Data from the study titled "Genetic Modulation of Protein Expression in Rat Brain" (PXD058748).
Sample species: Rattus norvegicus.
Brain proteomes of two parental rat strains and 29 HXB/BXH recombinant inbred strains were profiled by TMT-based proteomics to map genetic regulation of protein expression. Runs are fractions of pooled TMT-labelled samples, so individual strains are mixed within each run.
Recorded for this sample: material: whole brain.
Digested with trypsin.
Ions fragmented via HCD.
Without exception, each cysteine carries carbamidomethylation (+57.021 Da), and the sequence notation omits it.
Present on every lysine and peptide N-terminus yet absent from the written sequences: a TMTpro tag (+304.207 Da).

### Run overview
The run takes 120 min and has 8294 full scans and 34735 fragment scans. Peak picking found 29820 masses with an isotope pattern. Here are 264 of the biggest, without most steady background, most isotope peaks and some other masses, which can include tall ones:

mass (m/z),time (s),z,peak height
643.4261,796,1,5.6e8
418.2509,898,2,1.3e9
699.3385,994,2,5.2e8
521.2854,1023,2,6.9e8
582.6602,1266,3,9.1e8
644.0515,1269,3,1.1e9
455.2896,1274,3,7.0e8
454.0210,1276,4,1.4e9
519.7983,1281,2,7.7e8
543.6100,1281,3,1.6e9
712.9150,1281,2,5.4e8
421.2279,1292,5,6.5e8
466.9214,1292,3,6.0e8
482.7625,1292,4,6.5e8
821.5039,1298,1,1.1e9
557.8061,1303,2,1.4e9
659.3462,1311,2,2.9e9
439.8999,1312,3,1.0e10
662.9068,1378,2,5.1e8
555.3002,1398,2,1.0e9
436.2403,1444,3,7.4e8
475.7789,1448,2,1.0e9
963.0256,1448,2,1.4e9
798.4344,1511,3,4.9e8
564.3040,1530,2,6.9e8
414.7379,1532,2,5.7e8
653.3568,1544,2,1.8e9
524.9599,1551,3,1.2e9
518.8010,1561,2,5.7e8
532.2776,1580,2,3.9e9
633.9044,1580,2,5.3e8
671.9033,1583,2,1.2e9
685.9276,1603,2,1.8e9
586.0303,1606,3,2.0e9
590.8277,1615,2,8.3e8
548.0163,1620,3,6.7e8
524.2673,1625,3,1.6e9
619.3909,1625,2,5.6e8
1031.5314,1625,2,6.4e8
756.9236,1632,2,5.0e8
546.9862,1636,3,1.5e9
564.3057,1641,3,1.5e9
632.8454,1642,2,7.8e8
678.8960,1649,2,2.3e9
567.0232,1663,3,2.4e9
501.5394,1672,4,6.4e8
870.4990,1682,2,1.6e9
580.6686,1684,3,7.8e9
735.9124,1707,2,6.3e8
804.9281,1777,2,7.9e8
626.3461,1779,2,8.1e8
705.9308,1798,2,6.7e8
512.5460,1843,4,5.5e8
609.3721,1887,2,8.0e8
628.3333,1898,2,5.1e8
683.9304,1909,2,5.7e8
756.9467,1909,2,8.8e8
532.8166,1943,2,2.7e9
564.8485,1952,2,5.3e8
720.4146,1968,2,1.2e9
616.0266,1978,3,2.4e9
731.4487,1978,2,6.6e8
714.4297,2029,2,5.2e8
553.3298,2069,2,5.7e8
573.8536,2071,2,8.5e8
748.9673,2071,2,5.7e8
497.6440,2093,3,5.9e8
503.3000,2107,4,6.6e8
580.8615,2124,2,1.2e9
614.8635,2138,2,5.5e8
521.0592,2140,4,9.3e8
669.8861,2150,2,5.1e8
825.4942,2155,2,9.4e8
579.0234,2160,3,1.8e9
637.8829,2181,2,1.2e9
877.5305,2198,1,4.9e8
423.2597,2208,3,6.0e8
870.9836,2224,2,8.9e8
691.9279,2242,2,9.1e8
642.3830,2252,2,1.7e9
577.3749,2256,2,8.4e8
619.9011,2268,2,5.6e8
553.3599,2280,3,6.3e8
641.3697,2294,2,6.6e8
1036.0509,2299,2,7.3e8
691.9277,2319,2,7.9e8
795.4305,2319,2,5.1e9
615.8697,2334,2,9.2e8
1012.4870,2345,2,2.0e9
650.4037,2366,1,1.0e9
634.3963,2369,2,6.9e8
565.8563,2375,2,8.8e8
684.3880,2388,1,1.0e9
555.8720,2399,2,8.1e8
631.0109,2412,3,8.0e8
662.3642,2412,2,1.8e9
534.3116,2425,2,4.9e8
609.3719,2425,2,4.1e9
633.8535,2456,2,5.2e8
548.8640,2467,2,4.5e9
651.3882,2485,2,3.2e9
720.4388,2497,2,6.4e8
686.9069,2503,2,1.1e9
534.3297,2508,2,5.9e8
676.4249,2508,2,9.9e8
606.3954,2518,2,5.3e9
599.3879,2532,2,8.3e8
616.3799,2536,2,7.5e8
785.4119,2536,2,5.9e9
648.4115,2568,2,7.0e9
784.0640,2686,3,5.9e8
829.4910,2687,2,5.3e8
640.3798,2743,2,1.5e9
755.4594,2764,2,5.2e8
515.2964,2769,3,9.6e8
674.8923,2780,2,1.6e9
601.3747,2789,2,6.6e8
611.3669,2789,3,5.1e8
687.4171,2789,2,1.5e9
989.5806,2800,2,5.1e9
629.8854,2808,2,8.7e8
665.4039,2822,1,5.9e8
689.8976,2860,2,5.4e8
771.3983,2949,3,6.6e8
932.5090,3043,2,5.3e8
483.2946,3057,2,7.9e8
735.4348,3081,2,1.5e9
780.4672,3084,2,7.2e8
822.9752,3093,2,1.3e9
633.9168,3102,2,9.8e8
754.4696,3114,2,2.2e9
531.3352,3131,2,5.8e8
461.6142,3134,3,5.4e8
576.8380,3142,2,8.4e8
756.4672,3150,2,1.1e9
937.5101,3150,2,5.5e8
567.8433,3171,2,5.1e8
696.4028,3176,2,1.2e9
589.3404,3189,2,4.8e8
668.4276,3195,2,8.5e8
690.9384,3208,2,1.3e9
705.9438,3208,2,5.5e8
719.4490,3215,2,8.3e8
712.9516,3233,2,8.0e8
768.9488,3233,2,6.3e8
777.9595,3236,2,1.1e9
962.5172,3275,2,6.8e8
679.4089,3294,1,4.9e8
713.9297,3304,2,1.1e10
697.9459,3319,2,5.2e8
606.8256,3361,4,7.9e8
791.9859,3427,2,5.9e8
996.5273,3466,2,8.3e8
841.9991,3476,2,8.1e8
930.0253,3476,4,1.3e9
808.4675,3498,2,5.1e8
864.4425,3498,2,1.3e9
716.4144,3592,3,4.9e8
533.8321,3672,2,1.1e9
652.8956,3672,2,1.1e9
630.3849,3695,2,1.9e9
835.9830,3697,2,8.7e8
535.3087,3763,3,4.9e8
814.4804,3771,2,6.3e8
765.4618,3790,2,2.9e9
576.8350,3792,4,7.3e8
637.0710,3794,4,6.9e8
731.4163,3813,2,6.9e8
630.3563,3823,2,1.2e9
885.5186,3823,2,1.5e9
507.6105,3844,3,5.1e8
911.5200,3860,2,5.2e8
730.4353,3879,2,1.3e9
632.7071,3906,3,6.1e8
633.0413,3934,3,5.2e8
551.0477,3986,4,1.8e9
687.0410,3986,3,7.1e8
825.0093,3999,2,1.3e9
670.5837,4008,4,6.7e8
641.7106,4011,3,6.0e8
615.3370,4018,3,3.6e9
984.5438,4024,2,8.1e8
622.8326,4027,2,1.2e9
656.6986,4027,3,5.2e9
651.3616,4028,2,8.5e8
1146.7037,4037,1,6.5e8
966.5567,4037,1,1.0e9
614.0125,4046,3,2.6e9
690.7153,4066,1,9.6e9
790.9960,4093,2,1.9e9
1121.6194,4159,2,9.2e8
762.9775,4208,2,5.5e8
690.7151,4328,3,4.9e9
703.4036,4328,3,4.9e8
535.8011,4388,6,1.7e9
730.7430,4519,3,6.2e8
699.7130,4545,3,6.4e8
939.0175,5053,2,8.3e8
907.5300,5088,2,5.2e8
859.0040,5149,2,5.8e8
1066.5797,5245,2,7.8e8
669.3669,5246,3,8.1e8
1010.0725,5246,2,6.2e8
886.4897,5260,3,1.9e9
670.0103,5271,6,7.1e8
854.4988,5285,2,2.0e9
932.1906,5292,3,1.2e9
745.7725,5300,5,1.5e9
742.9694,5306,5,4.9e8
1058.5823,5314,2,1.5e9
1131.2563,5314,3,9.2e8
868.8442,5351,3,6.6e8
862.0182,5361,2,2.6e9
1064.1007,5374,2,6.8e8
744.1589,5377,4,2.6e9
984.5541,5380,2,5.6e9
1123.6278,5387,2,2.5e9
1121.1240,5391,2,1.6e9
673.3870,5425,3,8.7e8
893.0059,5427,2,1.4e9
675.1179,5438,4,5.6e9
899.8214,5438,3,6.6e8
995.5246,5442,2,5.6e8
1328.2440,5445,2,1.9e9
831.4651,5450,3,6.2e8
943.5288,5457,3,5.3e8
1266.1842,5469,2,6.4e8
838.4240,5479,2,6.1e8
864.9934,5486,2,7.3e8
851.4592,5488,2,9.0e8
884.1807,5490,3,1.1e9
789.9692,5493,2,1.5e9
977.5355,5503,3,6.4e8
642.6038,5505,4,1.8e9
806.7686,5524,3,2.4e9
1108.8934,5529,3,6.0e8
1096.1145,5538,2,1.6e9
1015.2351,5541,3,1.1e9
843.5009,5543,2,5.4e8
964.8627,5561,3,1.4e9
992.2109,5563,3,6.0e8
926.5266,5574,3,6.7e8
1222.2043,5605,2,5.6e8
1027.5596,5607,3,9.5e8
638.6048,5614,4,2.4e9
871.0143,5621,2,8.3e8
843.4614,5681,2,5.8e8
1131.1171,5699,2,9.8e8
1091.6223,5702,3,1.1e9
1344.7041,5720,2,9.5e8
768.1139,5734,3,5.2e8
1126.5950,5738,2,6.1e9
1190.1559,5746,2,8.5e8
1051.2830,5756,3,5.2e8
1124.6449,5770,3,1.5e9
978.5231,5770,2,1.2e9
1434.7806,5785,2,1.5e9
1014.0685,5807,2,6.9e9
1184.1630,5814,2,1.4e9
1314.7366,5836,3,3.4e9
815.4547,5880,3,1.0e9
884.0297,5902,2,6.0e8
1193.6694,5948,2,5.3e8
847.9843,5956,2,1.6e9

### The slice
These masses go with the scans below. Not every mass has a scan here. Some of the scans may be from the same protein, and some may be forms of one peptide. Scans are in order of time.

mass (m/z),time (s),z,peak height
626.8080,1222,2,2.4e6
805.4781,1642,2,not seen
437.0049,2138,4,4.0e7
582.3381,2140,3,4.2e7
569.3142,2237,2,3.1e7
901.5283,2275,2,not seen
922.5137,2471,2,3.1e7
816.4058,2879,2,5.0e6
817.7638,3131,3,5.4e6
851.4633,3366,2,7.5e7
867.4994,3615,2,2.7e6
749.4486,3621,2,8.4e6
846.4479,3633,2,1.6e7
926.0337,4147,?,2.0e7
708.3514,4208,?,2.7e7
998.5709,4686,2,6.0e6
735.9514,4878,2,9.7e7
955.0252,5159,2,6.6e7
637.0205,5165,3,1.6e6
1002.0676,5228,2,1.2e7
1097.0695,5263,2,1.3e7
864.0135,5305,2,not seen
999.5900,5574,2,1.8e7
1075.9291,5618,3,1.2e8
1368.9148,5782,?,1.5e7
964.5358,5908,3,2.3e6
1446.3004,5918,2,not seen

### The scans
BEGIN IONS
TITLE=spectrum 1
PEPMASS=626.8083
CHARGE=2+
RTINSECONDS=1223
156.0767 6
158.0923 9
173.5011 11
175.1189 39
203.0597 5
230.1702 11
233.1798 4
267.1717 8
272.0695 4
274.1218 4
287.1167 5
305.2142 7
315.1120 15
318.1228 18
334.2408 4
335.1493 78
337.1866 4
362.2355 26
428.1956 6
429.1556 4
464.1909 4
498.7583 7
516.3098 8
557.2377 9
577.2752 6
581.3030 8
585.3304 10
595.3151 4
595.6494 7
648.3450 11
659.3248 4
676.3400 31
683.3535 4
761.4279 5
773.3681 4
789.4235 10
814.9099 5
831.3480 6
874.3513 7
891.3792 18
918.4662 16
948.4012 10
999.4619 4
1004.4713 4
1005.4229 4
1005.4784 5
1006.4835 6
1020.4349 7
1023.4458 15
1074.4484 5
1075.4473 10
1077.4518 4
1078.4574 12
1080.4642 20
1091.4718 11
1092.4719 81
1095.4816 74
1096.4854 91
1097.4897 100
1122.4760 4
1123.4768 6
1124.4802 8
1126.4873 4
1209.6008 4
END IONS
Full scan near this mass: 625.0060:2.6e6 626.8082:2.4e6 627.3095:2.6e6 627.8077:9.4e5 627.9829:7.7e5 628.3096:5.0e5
Interpretation: GPGCLECR (confident)
From: IQ motif and Sec7 domain ArfGEF 2 (Iqsec2, A0A8I6GKX8)
Assignments:
y1-NH3: 158.09
y1: 175.12
cleaved tag: 305.21
internal PGC: 315.11
y2-NH3: 318.12
a1: 334.24
y2: 335.15
b1: 362.24
internal PGCL: 428.20
y3: 464.19
b3: 516.31
internal PGCLE: 557.24
y4: 577.28
a4: 648.35
b4: 676.34
a5: 761.43
b5: 789.42
y7-NH3: 874.35
y7: 891.38
b6: 918.47

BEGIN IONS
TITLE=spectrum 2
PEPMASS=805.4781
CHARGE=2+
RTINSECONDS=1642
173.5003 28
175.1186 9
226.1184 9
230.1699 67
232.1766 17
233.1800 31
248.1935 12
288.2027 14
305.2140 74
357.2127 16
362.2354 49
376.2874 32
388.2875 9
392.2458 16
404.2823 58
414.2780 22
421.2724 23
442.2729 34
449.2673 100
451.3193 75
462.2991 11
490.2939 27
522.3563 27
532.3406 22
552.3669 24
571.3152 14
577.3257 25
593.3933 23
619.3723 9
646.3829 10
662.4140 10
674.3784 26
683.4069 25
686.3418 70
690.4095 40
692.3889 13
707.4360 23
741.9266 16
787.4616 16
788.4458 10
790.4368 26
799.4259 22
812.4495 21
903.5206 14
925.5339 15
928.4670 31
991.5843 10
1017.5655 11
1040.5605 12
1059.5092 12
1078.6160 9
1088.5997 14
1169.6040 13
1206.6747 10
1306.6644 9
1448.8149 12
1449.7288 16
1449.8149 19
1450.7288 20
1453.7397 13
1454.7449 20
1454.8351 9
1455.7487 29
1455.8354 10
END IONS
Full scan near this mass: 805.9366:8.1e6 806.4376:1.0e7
Interpretation: VQSGNINAAK (confident)
From: T-complex protein 1 subunit gamma (Cct3, Q6P502)
Assignments:
cleaved tag: 305.21
a1: 376.29
b1: 404.28
y1: 451.32
y2: 522.36
b2: 532.34
y3: 593.39
b3: 619.37
y4-NH3: 690.41
y4: 707.44
b5: 790.44
b6: 903.52
y7: 991.58
b7: 1017.57
y8: 1078.62
b8: 1088.60
y9: 1206.67

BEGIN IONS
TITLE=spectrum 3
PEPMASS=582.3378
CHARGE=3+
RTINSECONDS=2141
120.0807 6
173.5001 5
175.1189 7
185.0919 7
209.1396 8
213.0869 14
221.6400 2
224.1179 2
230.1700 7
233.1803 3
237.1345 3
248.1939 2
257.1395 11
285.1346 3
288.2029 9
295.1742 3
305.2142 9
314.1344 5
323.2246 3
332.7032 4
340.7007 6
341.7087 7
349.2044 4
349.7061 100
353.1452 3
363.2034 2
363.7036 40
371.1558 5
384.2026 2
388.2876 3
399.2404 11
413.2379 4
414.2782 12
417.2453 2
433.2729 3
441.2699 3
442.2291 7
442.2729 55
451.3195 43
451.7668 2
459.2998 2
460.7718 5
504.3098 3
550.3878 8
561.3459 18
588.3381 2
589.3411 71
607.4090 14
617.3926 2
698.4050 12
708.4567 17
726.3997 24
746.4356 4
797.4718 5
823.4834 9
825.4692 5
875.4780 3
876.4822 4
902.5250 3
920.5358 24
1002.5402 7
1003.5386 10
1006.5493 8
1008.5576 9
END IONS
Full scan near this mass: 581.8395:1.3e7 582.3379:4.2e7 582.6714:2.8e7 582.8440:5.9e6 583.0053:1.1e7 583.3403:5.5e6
Interpretation: HFHVPDTGVK (confident)
From: Actin-binding LIM protein 2 (Ablim2, Q6KC51)
Assignments:
immonium F: 120.08
internal PD-CO: 185.09
internal HV-CO: 209.14
internal PD: 213.09
b1²⁺: 221.64
internal HV: 237.13
internal FH-CO: 257.14
internal FH: 285.13
b2²⁺: 295.17
cleaved tag: 305.21
internal PDT: 314.13
b3²⁺: 363.70
internal PDTG: 371.16
internal FHV: 384.20
b4²⁺: 413.24
a1: 414.28
b1: 442.27
y1: 451.32
y6-H2O²⁺: 451.77
y6²⁺: 460.77
y2: 550.39
a2: 561.35
b2: 589.34
y3: 607.41
a3: 698.41
y4: 708.46
b3: 726.40
a4: 797.47
y5: 823.48
b4: 825.47
y6-H2O: 902.53
y6: 920.54

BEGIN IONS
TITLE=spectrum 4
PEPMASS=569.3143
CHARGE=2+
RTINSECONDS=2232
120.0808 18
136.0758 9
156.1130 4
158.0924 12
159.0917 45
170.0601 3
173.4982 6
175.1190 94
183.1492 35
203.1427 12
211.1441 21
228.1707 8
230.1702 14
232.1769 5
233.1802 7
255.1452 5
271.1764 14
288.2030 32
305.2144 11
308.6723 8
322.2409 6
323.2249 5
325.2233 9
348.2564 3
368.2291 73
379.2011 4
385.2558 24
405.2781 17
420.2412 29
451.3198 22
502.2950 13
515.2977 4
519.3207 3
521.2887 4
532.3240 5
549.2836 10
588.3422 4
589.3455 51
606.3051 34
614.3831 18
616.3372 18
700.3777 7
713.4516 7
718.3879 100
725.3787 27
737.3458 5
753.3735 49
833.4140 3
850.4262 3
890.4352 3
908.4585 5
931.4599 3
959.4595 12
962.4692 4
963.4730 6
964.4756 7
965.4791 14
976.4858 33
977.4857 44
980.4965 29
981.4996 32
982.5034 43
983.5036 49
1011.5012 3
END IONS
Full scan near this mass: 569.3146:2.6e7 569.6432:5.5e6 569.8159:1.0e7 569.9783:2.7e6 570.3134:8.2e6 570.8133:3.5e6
Interpretation: DEGFPIR (probable)
From: Leucine-rich PPR motif-containing protein, mitochondrial (Lrpprc, Q5SGE0)
Assignments:
immonium F: 120.08
y1-NH3: 158.09
y1: 175.12
internal PI-CO: 183.15
internal PI: 211.14
y2-NH3: 271.18
y2: 288.20
cleaved tag: 305.21
y3-NH3: 368.23
y3: 385.26
b1: 420.24
y4-NH3: 515.30
a2: 521.29
y4: 532.32
b2: 549.28
y5: 589.35
b3: 606.31
y6-H2O: 700.38
y6: 718.39
a4: 725.38
b4: 753.37
b5: 850.43

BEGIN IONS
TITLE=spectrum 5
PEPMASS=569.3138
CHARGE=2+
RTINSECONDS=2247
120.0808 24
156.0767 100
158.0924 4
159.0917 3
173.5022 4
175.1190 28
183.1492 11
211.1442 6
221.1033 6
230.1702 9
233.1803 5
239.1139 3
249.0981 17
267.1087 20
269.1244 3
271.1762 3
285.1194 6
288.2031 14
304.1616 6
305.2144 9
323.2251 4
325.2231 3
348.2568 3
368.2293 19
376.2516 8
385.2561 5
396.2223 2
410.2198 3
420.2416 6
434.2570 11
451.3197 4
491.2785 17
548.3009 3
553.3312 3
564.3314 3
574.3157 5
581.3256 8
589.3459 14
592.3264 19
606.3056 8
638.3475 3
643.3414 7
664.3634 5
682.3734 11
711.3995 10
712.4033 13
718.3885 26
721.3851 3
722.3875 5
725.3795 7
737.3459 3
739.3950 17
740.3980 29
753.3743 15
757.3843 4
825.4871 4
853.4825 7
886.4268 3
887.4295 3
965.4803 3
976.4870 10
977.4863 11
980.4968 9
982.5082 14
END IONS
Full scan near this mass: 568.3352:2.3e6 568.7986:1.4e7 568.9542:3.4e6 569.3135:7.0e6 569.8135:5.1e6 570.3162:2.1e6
The same precursor as scan 4 and at about the same time. Shared peaks include that scan's b1, b3, b4, y1, y2, y3, y5 and y6.
Interpretation: DEGFPIR (probable)
From: Leucine-rich PPR motif-containing protein, mitochondrial (Lrpprc, Q5SGE0)
Assignments:
immonium F: 120.08
y1-NH3: 158.09
y1: 175.12
y2-NH3: 271.18
y2: 288.20
cleaved tag: 305.21
y3-NH3: 368.23
y3: 385.26
b1: 420.24
y5: 589.35
b3: 606.31
y6: 718.39
a4: 725.38
b4: 753.37

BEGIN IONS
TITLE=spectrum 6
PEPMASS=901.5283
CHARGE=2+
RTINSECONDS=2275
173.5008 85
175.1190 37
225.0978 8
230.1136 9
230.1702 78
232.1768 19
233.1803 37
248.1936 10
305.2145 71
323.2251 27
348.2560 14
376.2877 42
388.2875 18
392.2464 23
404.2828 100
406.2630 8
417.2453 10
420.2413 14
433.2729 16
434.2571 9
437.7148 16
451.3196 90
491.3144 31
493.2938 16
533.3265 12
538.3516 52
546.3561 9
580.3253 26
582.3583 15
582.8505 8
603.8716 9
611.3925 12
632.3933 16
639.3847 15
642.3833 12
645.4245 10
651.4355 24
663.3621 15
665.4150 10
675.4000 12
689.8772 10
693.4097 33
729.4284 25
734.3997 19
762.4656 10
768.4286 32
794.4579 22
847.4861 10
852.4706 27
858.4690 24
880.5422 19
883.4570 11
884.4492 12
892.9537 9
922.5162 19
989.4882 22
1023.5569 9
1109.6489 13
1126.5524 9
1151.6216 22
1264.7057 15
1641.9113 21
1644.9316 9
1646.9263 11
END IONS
Interpretation: STSITQTQLSK (confident)
From: NADH-ubiquinone oxidoreductase chain 5 (Mt-nd5, P11661)
Assignments:
cleaved tag: 305.21
b1: 392.25
y1: 451.32
b2: 493.29
y2: 538.35
b3: 580.33
y3: 651.44
a4: 665.42
b4-H2O: 675.40
b4: 693.41
y4-NH3: 762.47
b5: 794.46
y5: 880.54
b6: 922.52
b7: 1023.56
y7: 1109.65
b8: 1151.62
b9: 1264.71

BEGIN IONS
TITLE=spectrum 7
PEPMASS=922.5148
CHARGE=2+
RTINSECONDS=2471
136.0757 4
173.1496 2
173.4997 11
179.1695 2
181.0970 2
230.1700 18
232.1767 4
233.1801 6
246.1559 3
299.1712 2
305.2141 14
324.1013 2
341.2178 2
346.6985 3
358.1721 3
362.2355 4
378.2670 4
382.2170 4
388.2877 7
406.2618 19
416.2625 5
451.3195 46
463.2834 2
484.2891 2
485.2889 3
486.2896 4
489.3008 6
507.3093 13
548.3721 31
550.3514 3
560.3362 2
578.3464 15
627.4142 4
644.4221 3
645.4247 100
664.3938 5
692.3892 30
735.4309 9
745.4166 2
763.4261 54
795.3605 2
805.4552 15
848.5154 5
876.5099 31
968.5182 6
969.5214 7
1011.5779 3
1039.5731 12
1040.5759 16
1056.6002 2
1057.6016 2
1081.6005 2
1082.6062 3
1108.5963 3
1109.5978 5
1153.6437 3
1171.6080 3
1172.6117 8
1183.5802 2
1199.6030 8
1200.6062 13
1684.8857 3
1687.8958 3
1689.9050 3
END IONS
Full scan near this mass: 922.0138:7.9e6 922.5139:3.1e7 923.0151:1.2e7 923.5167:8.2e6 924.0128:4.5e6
Interpretation: TTANAIYCPPK (confident)
From: 26S proteasome non-ATPase regulatory subunit 11 (Psmd11, F1LMZ8)
Assignments:
immonium Y: 136.08
internal NAI: 299.17
cleaved tag: 305.21
internal YC: 324.10
internal TANA: 358.17
a1: 378.27
b1: 406.26
y1: 451.32
b2-H2O: 489.30
b2: 507.31
y2: 548.37
a3: 550.35
b3-H2O: 560.34
b3: 578.35
y3-H2O: 627.41
y3: 645.42
a4: 664.39
b4: 692.39
a5: 735.43
b5-H2O: 745.42
b5: 763.43
y4: 805.46
a6: 848.52
b6: 876.51
y5: 968.52
y5 iso1: 969.52
a7: 1011.58
b7: 1039.57
b7 iso1: 1040.58
y6: 1081.60
a8: 1171.61
b8: 1199.60

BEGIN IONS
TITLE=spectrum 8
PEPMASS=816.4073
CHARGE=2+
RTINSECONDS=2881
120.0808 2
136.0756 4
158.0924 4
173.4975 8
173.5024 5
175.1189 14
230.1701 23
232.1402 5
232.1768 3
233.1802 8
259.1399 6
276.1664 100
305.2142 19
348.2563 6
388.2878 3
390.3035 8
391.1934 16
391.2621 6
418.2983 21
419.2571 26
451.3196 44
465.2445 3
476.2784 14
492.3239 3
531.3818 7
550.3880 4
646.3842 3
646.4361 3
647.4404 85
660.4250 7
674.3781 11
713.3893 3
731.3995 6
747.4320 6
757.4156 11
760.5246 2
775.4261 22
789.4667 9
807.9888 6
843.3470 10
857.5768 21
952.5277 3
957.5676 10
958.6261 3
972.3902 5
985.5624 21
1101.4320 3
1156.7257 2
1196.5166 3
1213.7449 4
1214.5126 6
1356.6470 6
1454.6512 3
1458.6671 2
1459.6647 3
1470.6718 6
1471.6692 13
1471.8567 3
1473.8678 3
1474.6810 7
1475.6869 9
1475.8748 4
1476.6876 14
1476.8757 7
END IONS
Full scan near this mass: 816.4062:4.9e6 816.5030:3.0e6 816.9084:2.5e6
Interpretation: LLEEYSSDDTR (confident)
From: Utrophin (Utrn, G3V7L1)
Assignments:
immonium Y: 136.08
y1-NH3: 158.09
y1: 175.12
y2-NH3: 259.14
y2: 276.17
cleaved tag: 305.21
a1: 390.30
y3: 391.19
b1: 418.30
b2: 531.38
b3: 660.43
b4: 789.47
y7: 843.35
b5: 952.53
y8: 972.39
y9: 1101.43
y10: 1214.51
b9: 1356.65

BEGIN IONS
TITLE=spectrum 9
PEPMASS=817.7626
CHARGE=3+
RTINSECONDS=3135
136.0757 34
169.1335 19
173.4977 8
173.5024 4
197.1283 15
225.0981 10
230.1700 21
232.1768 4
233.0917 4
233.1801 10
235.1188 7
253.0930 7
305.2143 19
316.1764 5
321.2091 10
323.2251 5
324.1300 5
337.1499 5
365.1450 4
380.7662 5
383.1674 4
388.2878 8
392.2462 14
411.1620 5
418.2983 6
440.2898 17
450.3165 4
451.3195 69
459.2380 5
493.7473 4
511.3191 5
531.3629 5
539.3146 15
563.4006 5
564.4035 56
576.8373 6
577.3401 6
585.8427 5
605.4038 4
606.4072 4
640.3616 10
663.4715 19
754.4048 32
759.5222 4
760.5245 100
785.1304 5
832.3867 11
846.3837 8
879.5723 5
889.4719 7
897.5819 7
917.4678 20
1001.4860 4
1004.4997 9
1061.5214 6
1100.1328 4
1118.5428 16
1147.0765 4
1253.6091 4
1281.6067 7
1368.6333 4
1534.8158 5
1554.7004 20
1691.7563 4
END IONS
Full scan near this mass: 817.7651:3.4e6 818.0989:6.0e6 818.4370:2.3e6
Interpretation: SFTNYSGGYSADHPVIK (confident)
From: Ubiquitin-protein ligase E3C (Ube3c, D3ZHB7)
Assignments:
immonium Y: 136.08
internal PV-CO: 169.13
internal PV: 197.13
internal DH-CO: 225.10
internal HP: 235.12
internal DH: 253.09
cleaved tag: 305.21
internal ADH: 324.13
internal NYS: 365.15
y4²⁺: 380.77
b1: 392.25
internal SADH: 411.16
y1: 451.32
a2: 511.32
b2: 539.31
y2: 564.40
y8-H2O²⁺: 576.84
y8-H2O²⁺ iso1: 577.34
y8²⁺: 585.84
b3: 640.36
y3: 663.47
b4: 754.40
y4: 760.52
b13²⁺: 846.38
a5: 889.47
y5: 897.58
b5: 917.47
b6: 1004.50
b7: 1061.52
b8: 1118.54
a9: 1253.61
b9: 1281.61
b10: 1368.63
y12: 1534.82
b12: 1554.70
b13: 1691.76

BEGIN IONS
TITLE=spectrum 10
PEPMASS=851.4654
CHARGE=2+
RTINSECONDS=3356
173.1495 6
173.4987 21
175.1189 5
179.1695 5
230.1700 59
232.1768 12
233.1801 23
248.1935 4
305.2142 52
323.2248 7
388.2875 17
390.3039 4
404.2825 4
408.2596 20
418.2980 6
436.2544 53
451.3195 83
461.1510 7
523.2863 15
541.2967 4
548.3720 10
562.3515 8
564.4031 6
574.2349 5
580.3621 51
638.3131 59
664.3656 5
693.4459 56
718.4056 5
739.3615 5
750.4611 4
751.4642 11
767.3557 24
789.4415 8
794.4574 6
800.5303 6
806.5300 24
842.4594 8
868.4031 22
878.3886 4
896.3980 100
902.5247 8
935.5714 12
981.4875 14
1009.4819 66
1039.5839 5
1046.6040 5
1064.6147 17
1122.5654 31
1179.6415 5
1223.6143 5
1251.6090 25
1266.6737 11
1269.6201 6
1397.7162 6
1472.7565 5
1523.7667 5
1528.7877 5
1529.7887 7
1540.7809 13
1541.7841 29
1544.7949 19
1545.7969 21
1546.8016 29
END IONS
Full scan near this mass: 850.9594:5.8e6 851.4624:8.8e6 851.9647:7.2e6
Interpretation: MSDEEILEK (confident)
From: Serine/threonine-protein kinase PAK 1 (Pak1, P35465)
Assignments:
cleaved tag: 305.21
a1: 408.26
b1: 436.25
y1: 451.32
internal SDEE: 461.15
b2: 523.29
y2-H2O: 562.35
y2: 580.36
b3: 638.31
y3: 693.45
a4: 739.36
b4: 767.36
y4: 806.53
parent-H2O²⁺: 842.46
a5: 868.40
b5-H2O: 878.39
b5: 896.40
y5: 935.57
a6: 981.49
b6: 1009.48
y6-H2O: 1046.60
y6: 1064.61
b7: 1122.57
y7: 1179.64
a8: 1223.61
b8: 1251.61
y8: 1266.67

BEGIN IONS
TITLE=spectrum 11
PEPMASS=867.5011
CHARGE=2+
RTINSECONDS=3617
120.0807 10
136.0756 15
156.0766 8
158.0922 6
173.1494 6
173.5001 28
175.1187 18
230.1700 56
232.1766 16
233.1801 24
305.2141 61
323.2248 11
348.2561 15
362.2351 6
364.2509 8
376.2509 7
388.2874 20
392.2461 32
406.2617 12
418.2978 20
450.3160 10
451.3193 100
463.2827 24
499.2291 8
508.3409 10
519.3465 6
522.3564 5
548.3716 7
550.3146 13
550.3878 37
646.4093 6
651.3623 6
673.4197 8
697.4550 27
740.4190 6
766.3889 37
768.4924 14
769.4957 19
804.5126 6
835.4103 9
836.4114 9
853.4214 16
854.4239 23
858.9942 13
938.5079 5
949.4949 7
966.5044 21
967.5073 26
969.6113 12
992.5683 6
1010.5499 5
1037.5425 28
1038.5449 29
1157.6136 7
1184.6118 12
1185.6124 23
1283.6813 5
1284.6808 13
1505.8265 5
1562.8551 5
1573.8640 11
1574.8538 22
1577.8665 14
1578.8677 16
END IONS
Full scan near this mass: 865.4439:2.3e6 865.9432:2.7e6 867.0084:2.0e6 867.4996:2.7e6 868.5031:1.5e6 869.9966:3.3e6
Interpretation: SASTDSLAFVK (confident)
From: Carnitine O-acetyltransferase (Crat, Q704S8)
Assignments:
immonium F: 120.08
cleaved tag: 305.21
a1: 364.25
b1: 392.25
y1: 451.32
b2: 463.28
b3: 550.31
y2: 550.39
b4: 651.36
y3: 697.46
b5: 766.39
y4: 768.49
b6-H2O: 835.41
b6-H2O iso1: 836.41
b6: 853.42
a7: 938.51
b7: 966.50
b7 iso1: 967.51
b8: 1037.54
b8 iso1: 1038.54
b9: 1184.61
b10: 1283.68

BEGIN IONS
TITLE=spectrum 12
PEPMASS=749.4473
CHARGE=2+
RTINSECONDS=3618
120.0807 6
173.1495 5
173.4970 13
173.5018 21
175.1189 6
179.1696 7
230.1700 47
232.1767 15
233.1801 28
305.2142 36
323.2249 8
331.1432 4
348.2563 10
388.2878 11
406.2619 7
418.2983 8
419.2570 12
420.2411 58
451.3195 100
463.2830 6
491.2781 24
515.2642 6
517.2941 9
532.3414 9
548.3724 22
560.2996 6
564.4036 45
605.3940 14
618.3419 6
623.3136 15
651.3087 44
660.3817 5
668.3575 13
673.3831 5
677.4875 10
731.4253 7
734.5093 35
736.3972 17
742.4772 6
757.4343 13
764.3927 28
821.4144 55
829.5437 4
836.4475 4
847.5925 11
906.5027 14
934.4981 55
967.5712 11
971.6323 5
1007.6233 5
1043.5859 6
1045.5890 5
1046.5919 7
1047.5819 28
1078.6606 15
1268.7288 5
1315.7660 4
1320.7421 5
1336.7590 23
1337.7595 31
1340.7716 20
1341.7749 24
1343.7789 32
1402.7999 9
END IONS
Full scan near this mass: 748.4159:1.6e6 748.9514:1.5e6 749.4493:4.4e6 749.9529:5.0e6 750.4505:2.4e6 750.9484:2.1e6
Interpretation: DACLGIIK (confident)
From: Ubiquitin-protein ligase E3C (Ube3c, D3ZHB7)
Assignments:
cleaved tag: 305.21
internal CLG: 331.14
b1: 420.24
y1: 451.32
a2: 463.28
b2: 491.28
y2: 564.40
a3: 623.31
b3: 651.31
y3: 677.49
y4: 734.51
a4: 736.40
b4: 764.39
b5: 821.41
y5: 847.59
a6: 906.50
b6: 934.50
y6: 1007.62
b7: 1047.58
y7: 1078.66
Probably co-isolated: NLPLPPPPPPR, 2+, precursor 749.96. Ions: y1 175.12, b2 532.34, y6 660.38, b4 742.48, y7 757.43, y9 967.57

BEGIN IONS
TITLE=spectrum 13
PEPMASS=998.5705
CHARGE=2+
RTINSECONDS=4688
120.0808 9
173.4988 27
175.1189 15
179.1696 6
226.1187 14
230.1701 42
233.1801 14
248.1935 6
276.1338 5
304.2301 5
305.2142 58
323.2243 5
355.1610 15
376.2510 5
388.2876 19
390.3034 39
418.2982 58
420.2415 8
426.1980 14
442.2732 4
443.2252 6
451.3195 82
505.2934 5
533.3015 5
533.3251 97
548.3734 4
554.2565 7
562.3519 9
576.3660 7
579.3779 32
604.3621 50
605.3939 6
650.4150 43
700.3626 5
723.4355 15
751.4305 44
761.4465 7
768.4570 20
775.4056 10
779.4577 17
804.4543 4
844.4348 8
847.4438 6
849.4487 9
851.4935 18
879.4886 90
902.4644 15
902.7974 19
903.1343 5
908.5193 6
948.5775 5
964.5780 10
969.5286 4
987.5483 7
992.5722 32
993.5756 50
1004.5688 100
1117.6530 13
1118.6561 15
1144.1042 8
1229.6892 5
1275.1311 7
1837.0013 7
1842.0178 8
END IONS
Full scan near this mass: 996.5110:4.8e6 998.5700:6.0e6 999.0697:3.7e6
Interpretation: IDAFQLPQEAQK (confident)
From: Utrophin (Utrn, G3V7L1)
Assignments:
immonium F: 120.08
internal PQ: 226.12
internal FQ: 276.13
cleaved tag: 305.21
internal PQE: 355.16
a1: 390.30
b1: 418.30
internal PQEA: 426.20
y1: 451.32
b2: 533.33
internal PQEAQ: 554.26
y2-NH3: 562.35
a3: 576.37
y2: 579.38
b3: 604.36
y3: 650.42
a4: 723.44
b4: 751.43
y4-H2O: 761.45
y4: 779.46
a5: 851.49
b5: 879.49
a6: 964.58
y6-NH3: 987.55
b6: 992.57
y6: 1004.57
y7: 1117.65
y7 iso1: 1118.66

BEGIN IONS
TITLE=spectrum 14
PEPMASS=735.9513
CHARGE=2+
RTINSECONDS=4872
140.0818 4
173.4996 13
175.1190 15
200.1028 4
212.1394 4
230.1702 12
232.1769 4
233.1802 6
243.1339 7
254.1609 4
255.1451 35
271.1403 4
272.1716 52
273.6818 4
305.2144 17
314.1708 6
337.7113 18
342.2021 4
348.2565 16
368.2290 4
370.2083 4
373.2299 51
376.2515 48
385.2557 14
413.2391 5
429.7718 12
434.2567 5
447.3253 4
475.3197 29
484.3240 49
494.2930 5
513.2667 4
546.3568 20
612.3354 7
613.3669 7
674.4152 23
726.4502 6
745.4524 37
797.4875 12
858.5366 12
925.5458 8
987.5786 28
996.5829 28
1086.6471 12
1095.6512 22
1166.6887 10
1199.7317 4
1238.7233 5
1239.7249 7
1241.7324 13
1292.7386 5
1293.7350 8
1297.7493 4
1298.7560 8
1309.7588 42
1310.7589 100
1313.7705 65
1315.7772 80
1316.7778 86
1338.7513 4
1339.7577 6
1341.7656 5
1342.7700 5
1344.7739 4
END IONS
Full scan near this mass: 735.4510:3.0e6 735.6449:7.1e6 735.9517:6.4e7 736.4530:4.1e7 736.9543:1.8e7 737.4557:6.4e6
Interpretation: AVAQALEVIPR (confident)
From: T-complex protein 1 subunit gamma (Cct3, Q6P502)
Assignments:
y1: 175.12
internal AQ: 200.10
internal LE: 243.13
y2-H2O: 254.16
y2-NH3: 255.15
internal AQA: 271.14
y2: 272.17
cleaved tag: 305.21
internal ALE: 314.17
internal LEV: 342.20
a1: 348.26
y3-NH3: 368.23
internal VAQA: 370.21
b1: 376.25
y3: 385.26
internal ALEV: 413.24
a2: 447.33
b2: 475.32
y4: 484.32
b3: 546.36
y5: 613.37
b4: 674.42
y6: 726.45
b5: 745.45
y7: 797.49
b6: 858.54
y8: 925.55
b7: 987.58
y9: 996.58
b8: 1086.65
y10: 1095.65
b9: 1199.73

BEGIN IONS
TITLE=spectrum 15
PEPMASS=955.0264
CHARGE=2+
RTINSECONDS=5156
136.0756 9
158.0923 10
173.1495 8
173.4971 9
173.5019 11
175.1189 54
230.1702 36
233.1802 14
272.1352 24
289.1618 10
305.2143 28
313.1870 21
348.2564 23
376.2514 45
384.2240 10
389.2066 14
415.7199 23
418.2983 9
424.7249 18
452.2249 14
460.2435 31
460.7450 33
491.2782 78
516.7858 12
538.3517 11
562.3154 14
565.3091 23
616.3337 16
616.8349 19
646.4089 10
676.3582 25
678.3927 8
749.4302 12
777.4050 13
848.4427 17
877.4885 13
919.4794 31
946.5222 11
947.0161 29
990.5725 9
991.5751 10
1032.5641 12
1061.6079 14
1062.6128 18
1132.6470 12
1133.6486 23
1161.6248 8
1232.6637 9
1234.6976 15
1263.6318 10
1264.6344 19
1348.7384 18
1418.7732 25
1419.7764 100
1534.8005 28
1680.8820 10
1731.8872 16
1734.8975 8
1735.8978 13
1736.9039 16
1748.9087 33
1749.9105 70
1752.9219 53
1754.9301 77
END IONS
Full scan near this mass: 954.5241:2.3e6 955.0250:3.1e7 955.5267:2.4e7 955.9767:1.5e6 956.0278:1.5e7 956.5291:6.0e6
Interpretation: ADANTAALQAILYNR (confident)
From: NADH-ubiquinone oxidoreductase chain 5 (Mt-nd5, P11661)
Assignments:
immonium Y: 136.08
y1-NH3: 158.09
y1: 175.12
y2-NH3: 272.14
y2: 289.16
cleaved tag: 305.21
internal ALQ: 313.19
a1: 348.26
b1: 376.25
internal AALQ: 384.22
y3: 452.22
b2: 491.28
b3: 562.32
y4: 565.31
b4: 676.36
y5: 678.39
y6: 749.43
b5: 777.41
b6: 848.44
y7: 877.49
b7: 919.48
y8: 990.57
y8 iso1: 991.58
b8: 1032.56
y9: 1061.61
y9 iso1: 1062.61
y10: 1132.65
y13: 1418.77

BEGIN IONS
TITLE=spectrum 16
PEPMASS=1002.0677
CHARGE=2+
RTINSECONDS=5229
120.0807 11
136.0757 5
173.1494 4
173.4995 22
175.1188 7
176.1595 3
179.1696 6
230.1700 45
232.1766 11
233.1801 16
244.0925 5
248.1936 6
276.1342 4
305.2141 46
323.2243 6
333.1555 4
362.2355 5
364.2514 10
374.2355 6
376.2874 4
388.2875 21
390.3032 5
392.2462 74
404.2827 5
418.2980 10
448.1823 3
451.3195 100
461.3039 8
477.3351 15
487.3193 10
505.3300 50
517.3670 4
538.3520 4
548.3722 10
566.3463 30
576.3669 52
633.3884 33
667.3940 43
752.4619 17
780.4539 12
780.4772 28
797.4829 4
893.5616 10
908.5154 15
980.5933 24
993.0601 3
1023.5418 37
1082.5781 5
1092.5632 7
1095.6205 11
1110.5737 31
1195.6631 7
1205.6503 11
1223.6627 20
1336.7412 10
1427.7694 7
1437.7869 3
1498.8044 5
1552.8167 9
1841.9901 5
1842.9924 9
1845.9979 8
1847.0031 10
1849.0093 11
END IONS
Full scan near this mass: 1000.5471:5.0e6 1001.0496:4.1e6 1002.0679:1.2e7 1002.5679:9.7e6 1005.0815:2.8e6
Interpretation: SLAGFQDSILTDK (confident)
From: Conserved oligomeric Golgi complex subunit 7 (Cog7, Q3T1G7)
Assignments:
immonium F: 120.08
internal QD: 244.09
internal FQ: 276.13
cleaved tag: 305.21
internal GFQ: 333.16
a1: 364.25
b1: 392.25
internal GFQD: 448.18
y1: 451.32
a2: 477.34
b2-H2O: 487.32
b2: 505.33
a3: 548.37
y2: 566.35
b3: 576.37
b4: 633.39
y3: 667.39
a5: 752.46
b5: 780.45
y4: 780.48
y5: 893.56
b6: 908.52
y6: 980.59
parent-H2O²⁺: 993.06
b7: 1023.54
a8: 1082.58
b8-H2O: 1092.56
y7: 1095.62
b8: 1110.57
a9: 1195.66
b9-H2O: 1205.65
b9: 1223.66
b10: 1336.74
y10: 1427.77
b11: 1437.79
y11: 1498.80
b12: 1552.82

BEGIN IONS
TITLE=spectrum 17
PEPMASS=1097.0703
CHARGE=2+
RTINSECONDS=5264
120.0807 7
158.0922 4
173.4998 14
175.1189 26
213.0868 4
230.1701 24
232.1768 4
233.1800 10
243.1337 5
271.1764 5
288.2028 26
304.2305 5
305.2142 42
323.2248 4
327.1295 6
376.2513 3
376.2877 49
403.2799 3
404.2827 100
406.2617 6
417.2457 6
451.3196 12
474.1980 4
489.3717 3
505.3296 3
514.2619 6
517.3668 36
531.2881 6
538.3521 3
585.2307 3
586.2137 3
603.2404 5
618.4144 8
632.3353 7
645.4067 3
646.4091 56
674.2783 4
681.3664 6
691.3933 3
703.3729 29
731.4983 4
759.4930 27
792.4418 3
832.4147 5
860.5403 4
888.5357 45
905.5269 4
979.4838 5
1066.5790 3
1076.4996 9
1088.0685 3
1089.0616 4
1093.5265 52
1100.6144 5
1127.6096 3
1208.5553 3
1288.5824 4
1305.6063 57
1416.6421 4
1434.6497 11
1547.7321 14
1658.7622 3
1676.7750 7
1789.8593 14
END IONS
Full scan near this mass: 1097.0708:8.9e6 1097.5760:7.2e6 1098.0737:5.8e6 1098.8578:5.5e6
Interpretation: VLELEPDNFEATNELR (confident)
From: RNA polymerase II-associated protein 3 (Rpap3, Q68FQ7)
Assignments:
immonium F: 120.08
y1-NH3: 158.09
y1: 175.12
internal PD: 213.09
internal LE: 243.13
y2-NH3: 271.18
y2: 288.20
cleaved tag: 305.21
internal PDN: 327.13
a1: 376.29
b1: 404.28
y3: 417.25
internal PDNF: 474.20
a2: 489.37
y4-NH3: 514.26
b2: 517.37
y4: 531.29
internal PDNFE: 603.24
a3: 618.41
y5: 632.34
b3: 646.41
internal PDNFEA: 674.28
y6: 703.37
a4: 731.50
b4: 759.49
y7: 832.41
a5: 860.54
b5: 888.54
y8: 979.48
y9-NH3: 1076.50
parent-H2O²⁺: 1088.07
y9: 1093.53
b7: 1100.61
y10: 1208.56
y11-NH3: 1288.58
y11: 1305.61
y12-H2O: 1416.64
y12: 1434.65
y13: 1547.73
y14-H2O: 1658.76
y14: 1676.78
y15: 1789.86

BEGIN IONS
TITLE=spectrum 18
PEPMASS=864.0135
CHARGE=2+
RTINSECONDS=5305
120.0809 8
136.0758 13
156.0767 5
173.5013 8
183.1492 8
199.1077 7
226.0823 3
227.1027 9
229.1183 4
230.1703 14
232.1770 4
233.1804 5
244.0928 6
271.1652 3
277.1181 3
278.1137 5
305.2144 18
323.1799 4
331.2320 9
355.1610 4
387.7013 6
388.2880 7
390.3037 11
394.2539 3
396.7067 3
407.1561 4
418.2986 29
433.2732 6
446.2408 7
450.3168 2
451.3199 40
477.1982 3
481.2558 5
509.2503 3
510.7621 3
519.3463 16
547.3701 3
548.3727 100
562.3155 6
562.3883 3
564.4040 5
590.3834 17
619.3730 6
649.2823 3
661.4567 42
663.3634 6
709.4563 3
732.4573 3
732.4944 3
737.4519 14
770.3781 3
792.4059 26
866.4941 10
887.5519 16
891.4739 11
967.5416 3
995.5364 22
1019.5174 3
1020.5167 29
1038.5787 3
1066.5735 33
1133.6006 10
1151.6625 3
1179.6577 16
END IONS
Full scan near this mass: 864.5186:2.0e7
Interpretation: LTAFEEAIPK (confident)
From: Aspartyl aminopeptidase (Dnpep, A6JW17)
Assignments:
immonium F: 120.08
internal FE: 277.12
cleaved tag: 305.21
a1: 390.30
b1: 418.30
y1: 451.32
internal AFEE: 477.20
b2: 519.35
y2: 548.37
a3: 562.39
b3: 590.38
y3: 661.46
a4: 709.46
y4: 732.49
b4: 737.45
b5: 866.49
a6: 967.54
b6: 995.54
a7: 1038.58
b7: 1066.57
a8: 1151.66
b8: 1179.66

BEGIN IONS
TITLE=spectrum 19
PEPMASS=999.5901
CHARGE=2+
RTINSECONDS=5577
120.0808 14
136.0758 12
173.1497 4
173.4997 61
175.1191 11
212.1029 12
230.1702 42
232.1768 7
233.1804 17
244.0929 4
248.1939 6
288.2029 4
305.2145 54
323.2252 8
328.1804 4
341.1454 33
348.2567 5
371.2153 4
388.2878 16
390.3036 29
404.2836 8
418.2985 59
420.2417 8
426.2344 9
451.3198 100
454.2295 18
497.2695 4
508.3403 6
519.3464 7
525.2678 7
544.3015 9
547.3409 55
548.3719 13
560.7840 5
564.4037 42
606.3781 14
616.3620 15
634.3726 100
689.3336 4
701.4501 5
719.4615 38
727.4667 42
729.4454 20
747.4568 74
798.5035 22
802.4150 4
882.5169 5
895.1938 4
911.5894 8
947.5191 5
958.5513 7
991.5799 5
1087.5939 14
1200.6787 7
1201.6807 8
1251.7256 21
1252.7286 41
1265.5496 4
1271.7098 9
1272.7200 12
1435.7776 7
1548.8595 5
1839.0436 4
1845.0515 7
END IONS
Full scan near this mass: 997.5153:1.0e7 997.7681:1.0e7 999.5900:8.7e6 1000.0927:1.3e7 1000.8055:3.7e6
Interpretation: LESLPNEIAYLK (confident)
From: Leucine-rich repeat protein SHOC-2 (Shoc2, Q6AYI5)
Assignments:
immonium Y: 136.08
internal PN: 212.10
internal NE: 244.09
cleaved tag: 305.21
internal PNE: 341.15
a1: 390.30
b1: 418.30
y1: 451.32
internal LPNE: 454.23
a2: 519.35
internal PNEIA: 525.27
b2: 547.34
y2: 564.40
a3: 606.38
b3-H2O: 616.36
b3: 634.37
a4: 719.46
y3: 727.47
b4-H2O: 729.45
b4: 747.46
y4: 798.50
y5: 911.59
b6: 958.55
b7: 1087.59
b8: 1200.68
b8 iso1: 1201.68
y8: 1251.73
b9: 1271.71
b9 iso1: 1272.72

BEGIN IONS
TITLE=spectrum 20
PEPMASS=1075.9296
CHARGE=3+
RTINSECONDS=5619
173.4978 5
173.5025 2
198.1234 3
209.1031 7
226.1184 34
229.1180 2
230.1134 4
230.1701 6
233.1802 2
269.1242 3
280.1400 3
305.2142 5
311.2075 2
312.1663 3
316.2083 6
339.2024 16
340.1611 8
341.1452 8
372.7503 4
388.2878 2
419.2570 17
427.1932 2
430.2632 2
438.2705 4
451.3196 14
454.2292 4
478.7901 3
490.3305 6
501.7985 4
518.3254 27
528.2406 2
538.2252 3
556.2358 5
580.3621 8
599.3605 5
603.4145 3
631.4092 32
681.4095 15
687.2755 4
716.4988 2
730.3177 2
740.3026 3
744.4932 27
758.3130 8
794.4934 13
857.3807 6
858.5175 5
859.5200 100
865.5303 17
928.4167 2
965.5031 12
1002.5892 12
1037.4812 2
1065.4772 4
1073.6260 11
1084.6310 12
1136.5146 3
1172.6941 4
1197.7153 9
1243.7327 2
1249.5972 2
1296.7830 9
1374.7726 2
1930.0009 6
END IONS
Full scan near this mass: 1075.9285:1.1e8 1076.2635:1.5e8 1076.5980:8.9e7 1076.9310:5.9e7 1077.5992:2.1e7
Interpretation: NVLLDPQLVPGGGASEMAVAHALTEK (confident)
From: T-complex protein 1 subunit gamma (Cct3, Q6P502)
Assignments:
internal PQ-CO: 198.12
internal AH: 209.10
internal PQ: 226.12
internal LD: 229.12
internal PGGG: 269.12
internal AHA: 280.14
cleaved tag: 305.21
internal PQL: 339.20
internal PGGGA: 340.16
internal DPQ: 341.15
b1: 419.26
internal PGGGAS: 427.19
internal PQLV: 438.27
y1: 451.32
internal LDPQ: 454.23
a2: 490.33
y6²⁺: 501.80
b2: 518.33
y2: 580.36
a3: 603.41
b3: 631.41
y3: 681.41
a4: 716.50
b4: 744.49
y4: 794.49
b5: 859.52
y5: 865.53
y17²⁺: 965.50
y6: 1002.59
y7: 1073.63
b7: 1084.63
y8: 1172.69
b8: 1197.72
y9: 1243.73
b9: 1296.78
y10: 1374.77
y17: 1930.00

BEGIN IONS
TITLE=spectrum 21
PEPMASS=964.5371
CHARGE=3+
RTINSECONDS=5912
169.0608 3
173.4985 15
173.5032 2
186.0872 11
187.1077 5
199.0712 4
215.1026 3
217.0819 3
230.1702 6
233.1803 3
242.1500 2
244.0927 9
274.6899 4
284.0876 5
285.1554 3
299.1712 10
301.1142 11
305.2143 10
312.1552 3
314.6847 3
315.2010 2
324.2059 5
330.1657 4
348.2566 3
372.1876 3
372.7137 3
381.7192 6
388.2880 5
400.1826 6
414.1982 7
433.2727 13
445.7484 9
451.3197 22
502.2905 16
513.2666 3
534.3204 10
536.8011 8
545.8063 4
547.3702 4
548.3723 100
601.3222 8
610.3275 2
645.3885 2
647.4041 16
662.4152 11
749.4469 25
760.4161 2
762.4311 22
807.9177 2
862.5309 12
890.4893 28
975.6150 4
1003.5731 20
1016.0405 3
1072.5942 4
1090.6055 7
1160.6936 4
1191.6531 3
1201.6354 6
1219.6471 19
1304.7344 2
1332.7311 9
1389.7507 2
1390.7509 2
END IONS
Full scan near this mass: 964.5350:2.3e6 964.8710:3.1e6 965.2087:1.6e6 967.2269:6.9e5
Interpretation: QTLDQLSEIGQDVGQLLSNPK (confident)
From: Utrophin (Utrn, G3V7L1)
Assignments:
internal GQ: 186.09
internal DV-CO: 187.11
internal SE-H2O: 199.07
internal DV: 215.10
internal SE: 217.08
internal QL: 242.15
internal DQ: 244.09
y2²⁺: 274.69
internal VGQ: 285.16
internal IGQ: 299.17
internal GQD: 301.11
cleaved tag: 305.21
internal TLD-H2O: 312.16
internal TLD: 330.17
internal GQDV: 400.18
internal IGQD: 414.20
b1: 433.27
y1: 451.32
b2: 534.32
y2: 548.37
y3-NH3: 645.39
b3: 647.40
y3: 662.42
y4: 749.45
b4: 762.43
y5: 862.53
b5: 890.49
y6: 975.62
b6: 1003.57
b7-H2O: 1072.59
b7: 1090.61
y8: 1160.69
a8: 1191.65
b8-H2O: 1201.64
b8: 1219.65
a9: 1304.73
b9: 1332.73
b10: 1389.75
b10 iso1: 1390.75

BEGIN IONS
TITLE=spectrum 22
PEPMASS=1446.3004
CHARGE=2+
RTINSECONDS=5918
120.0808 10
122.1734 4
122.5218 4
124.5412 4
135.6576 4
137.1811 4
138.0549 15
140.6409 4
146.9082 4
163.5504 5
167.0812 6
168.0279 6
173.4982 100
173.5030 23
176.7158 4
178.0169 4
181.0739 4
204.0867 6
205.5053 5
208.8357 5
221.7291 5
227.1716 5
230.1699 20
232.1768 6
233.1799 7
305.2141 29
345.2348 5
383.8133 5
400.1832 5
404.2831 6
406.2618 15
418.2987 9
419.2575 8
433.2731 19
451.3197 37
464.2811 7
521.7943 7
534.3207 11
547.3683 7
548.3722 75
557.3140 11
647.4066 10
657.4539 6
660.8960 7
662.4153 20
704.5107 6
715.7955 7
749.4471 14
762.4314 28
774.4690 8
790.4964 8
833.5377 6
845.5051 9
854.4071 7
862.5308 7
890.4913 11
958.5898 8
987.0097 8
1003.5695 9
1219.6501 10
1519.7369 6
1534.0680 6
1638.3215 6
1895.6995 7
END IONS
The same neutral mass as scan 21, in a different charge state and at about the same time. Shared peaks include scan 21's b5, b6, b8, y1, y2, y3, y4 and y5.
Interpretation: QTLDQLSEIGQDVGQLLSNPK (confident)
From: Utrophin (Utrn, G3V7L1)
Assignments:
cleaved tag: 305.21
internal GQDV: 400.18
b1: 433.27
y1: 451.32
b2: 534.32
y2: 548.37
b3: 647.41
y3: 662.42
y4: 749.45
b4: 762.43
y5-NH3: 845.51
y5: 862.53
b5: 890.49
y6-NH3: 958.59
b6: 1003.57
b8: 1219.65

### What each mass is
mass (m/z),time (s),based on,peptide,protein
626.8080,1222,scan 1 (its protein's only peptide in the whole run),GPGCLECR,Iqsec2 (rests on one peptide)
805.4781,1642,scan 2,VQSGNINAAK,Cct3
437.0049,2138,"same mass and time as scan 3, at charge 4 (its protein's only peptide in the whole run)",HFHVPDTGVK,Ablim2 (rests on one peptide)
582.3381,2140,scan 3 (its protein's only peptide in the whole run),HFHVPDTGVK,Ablim2 (rests on one peptide)
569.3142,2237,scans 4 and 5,DEGFPIR,Lrpprc
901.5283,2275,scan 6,STSITQTQLSK,Mt-nd5
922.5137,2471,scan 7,TTANAIYCPPK,Psmd11
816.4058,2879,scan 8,LLEEYSSDDTR,Utrn
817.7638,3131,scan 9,SFTNYSGGYSADHPVIK,Ube3c
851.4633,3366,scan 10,MSDEEILEK,Pak1
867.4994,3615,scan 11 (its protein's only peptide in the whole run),SASTDSLAFVK,Crat (rests on one peptide)
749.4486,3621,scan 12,DACLGIIK,Ube3c
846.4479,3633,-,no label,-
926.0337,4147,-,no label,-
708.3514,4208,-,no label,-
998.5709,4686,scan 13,IDAFQLPQEAQK,Utrn
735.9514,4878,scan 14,AVAQALEVIPR,Cct3
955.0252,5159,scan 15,ADANTAALQAILYNR,Mt-nd5
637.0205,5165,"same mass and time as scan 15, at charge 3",ADANTAALQAILYNR,Mt-nd5
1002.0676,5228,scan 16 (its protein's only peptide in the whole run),SLAGFQDSILTDK,Cog7 (rests on one peptide)
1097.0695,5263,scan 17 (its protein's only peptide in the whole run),VLELEPDNFEATNELR,Rpap3 (rests on one peptide)
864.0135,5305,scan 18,LTAFEEAIPK,Dnpep
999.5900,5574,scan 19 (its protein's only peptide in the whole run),LESLPNEIAYLK,Shoc2 (rests on one peptide)
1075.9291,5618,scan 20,NVLLDPQLVPGGGASEMAVAHALTEK,Cct3
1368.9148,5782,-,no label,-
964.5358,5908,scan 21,QTLDQLSEIGQDVGQLLSNPK,Utrn
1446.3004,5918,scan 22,QTLDQLSEIGQDVGQLLSNPK,Utrn

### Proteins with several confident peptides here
- Scans 2, 14 and 20: 3 peptides of T-complex protein 1 subunit gamma (Cct3, Q6P502). These scans cover residues 22-31, 400-425 and 439-449 of its 545 residues.
- Scans 6 and 15: 2 peptides of NADH-ubiquinone oxidoreductase chain 5 (Mt-nd5, P11661). These scans cover residues 162-176 and 564-574 of its 609 residues.
- Scans 8, 13, 21 and 22: 3 peptides of Utrophin (Utrn, G3V7L1). These scans cover residues 585-605, 1368-1379 and 2388-2398 of its 3419 residues.
- Scans 9 and 12: 2 peptides of Ubiquitin-protein ligase E3C (Ube3c, D3ZHB7). These scans cover residues 551-558 and 978-994 of its 1083 residues.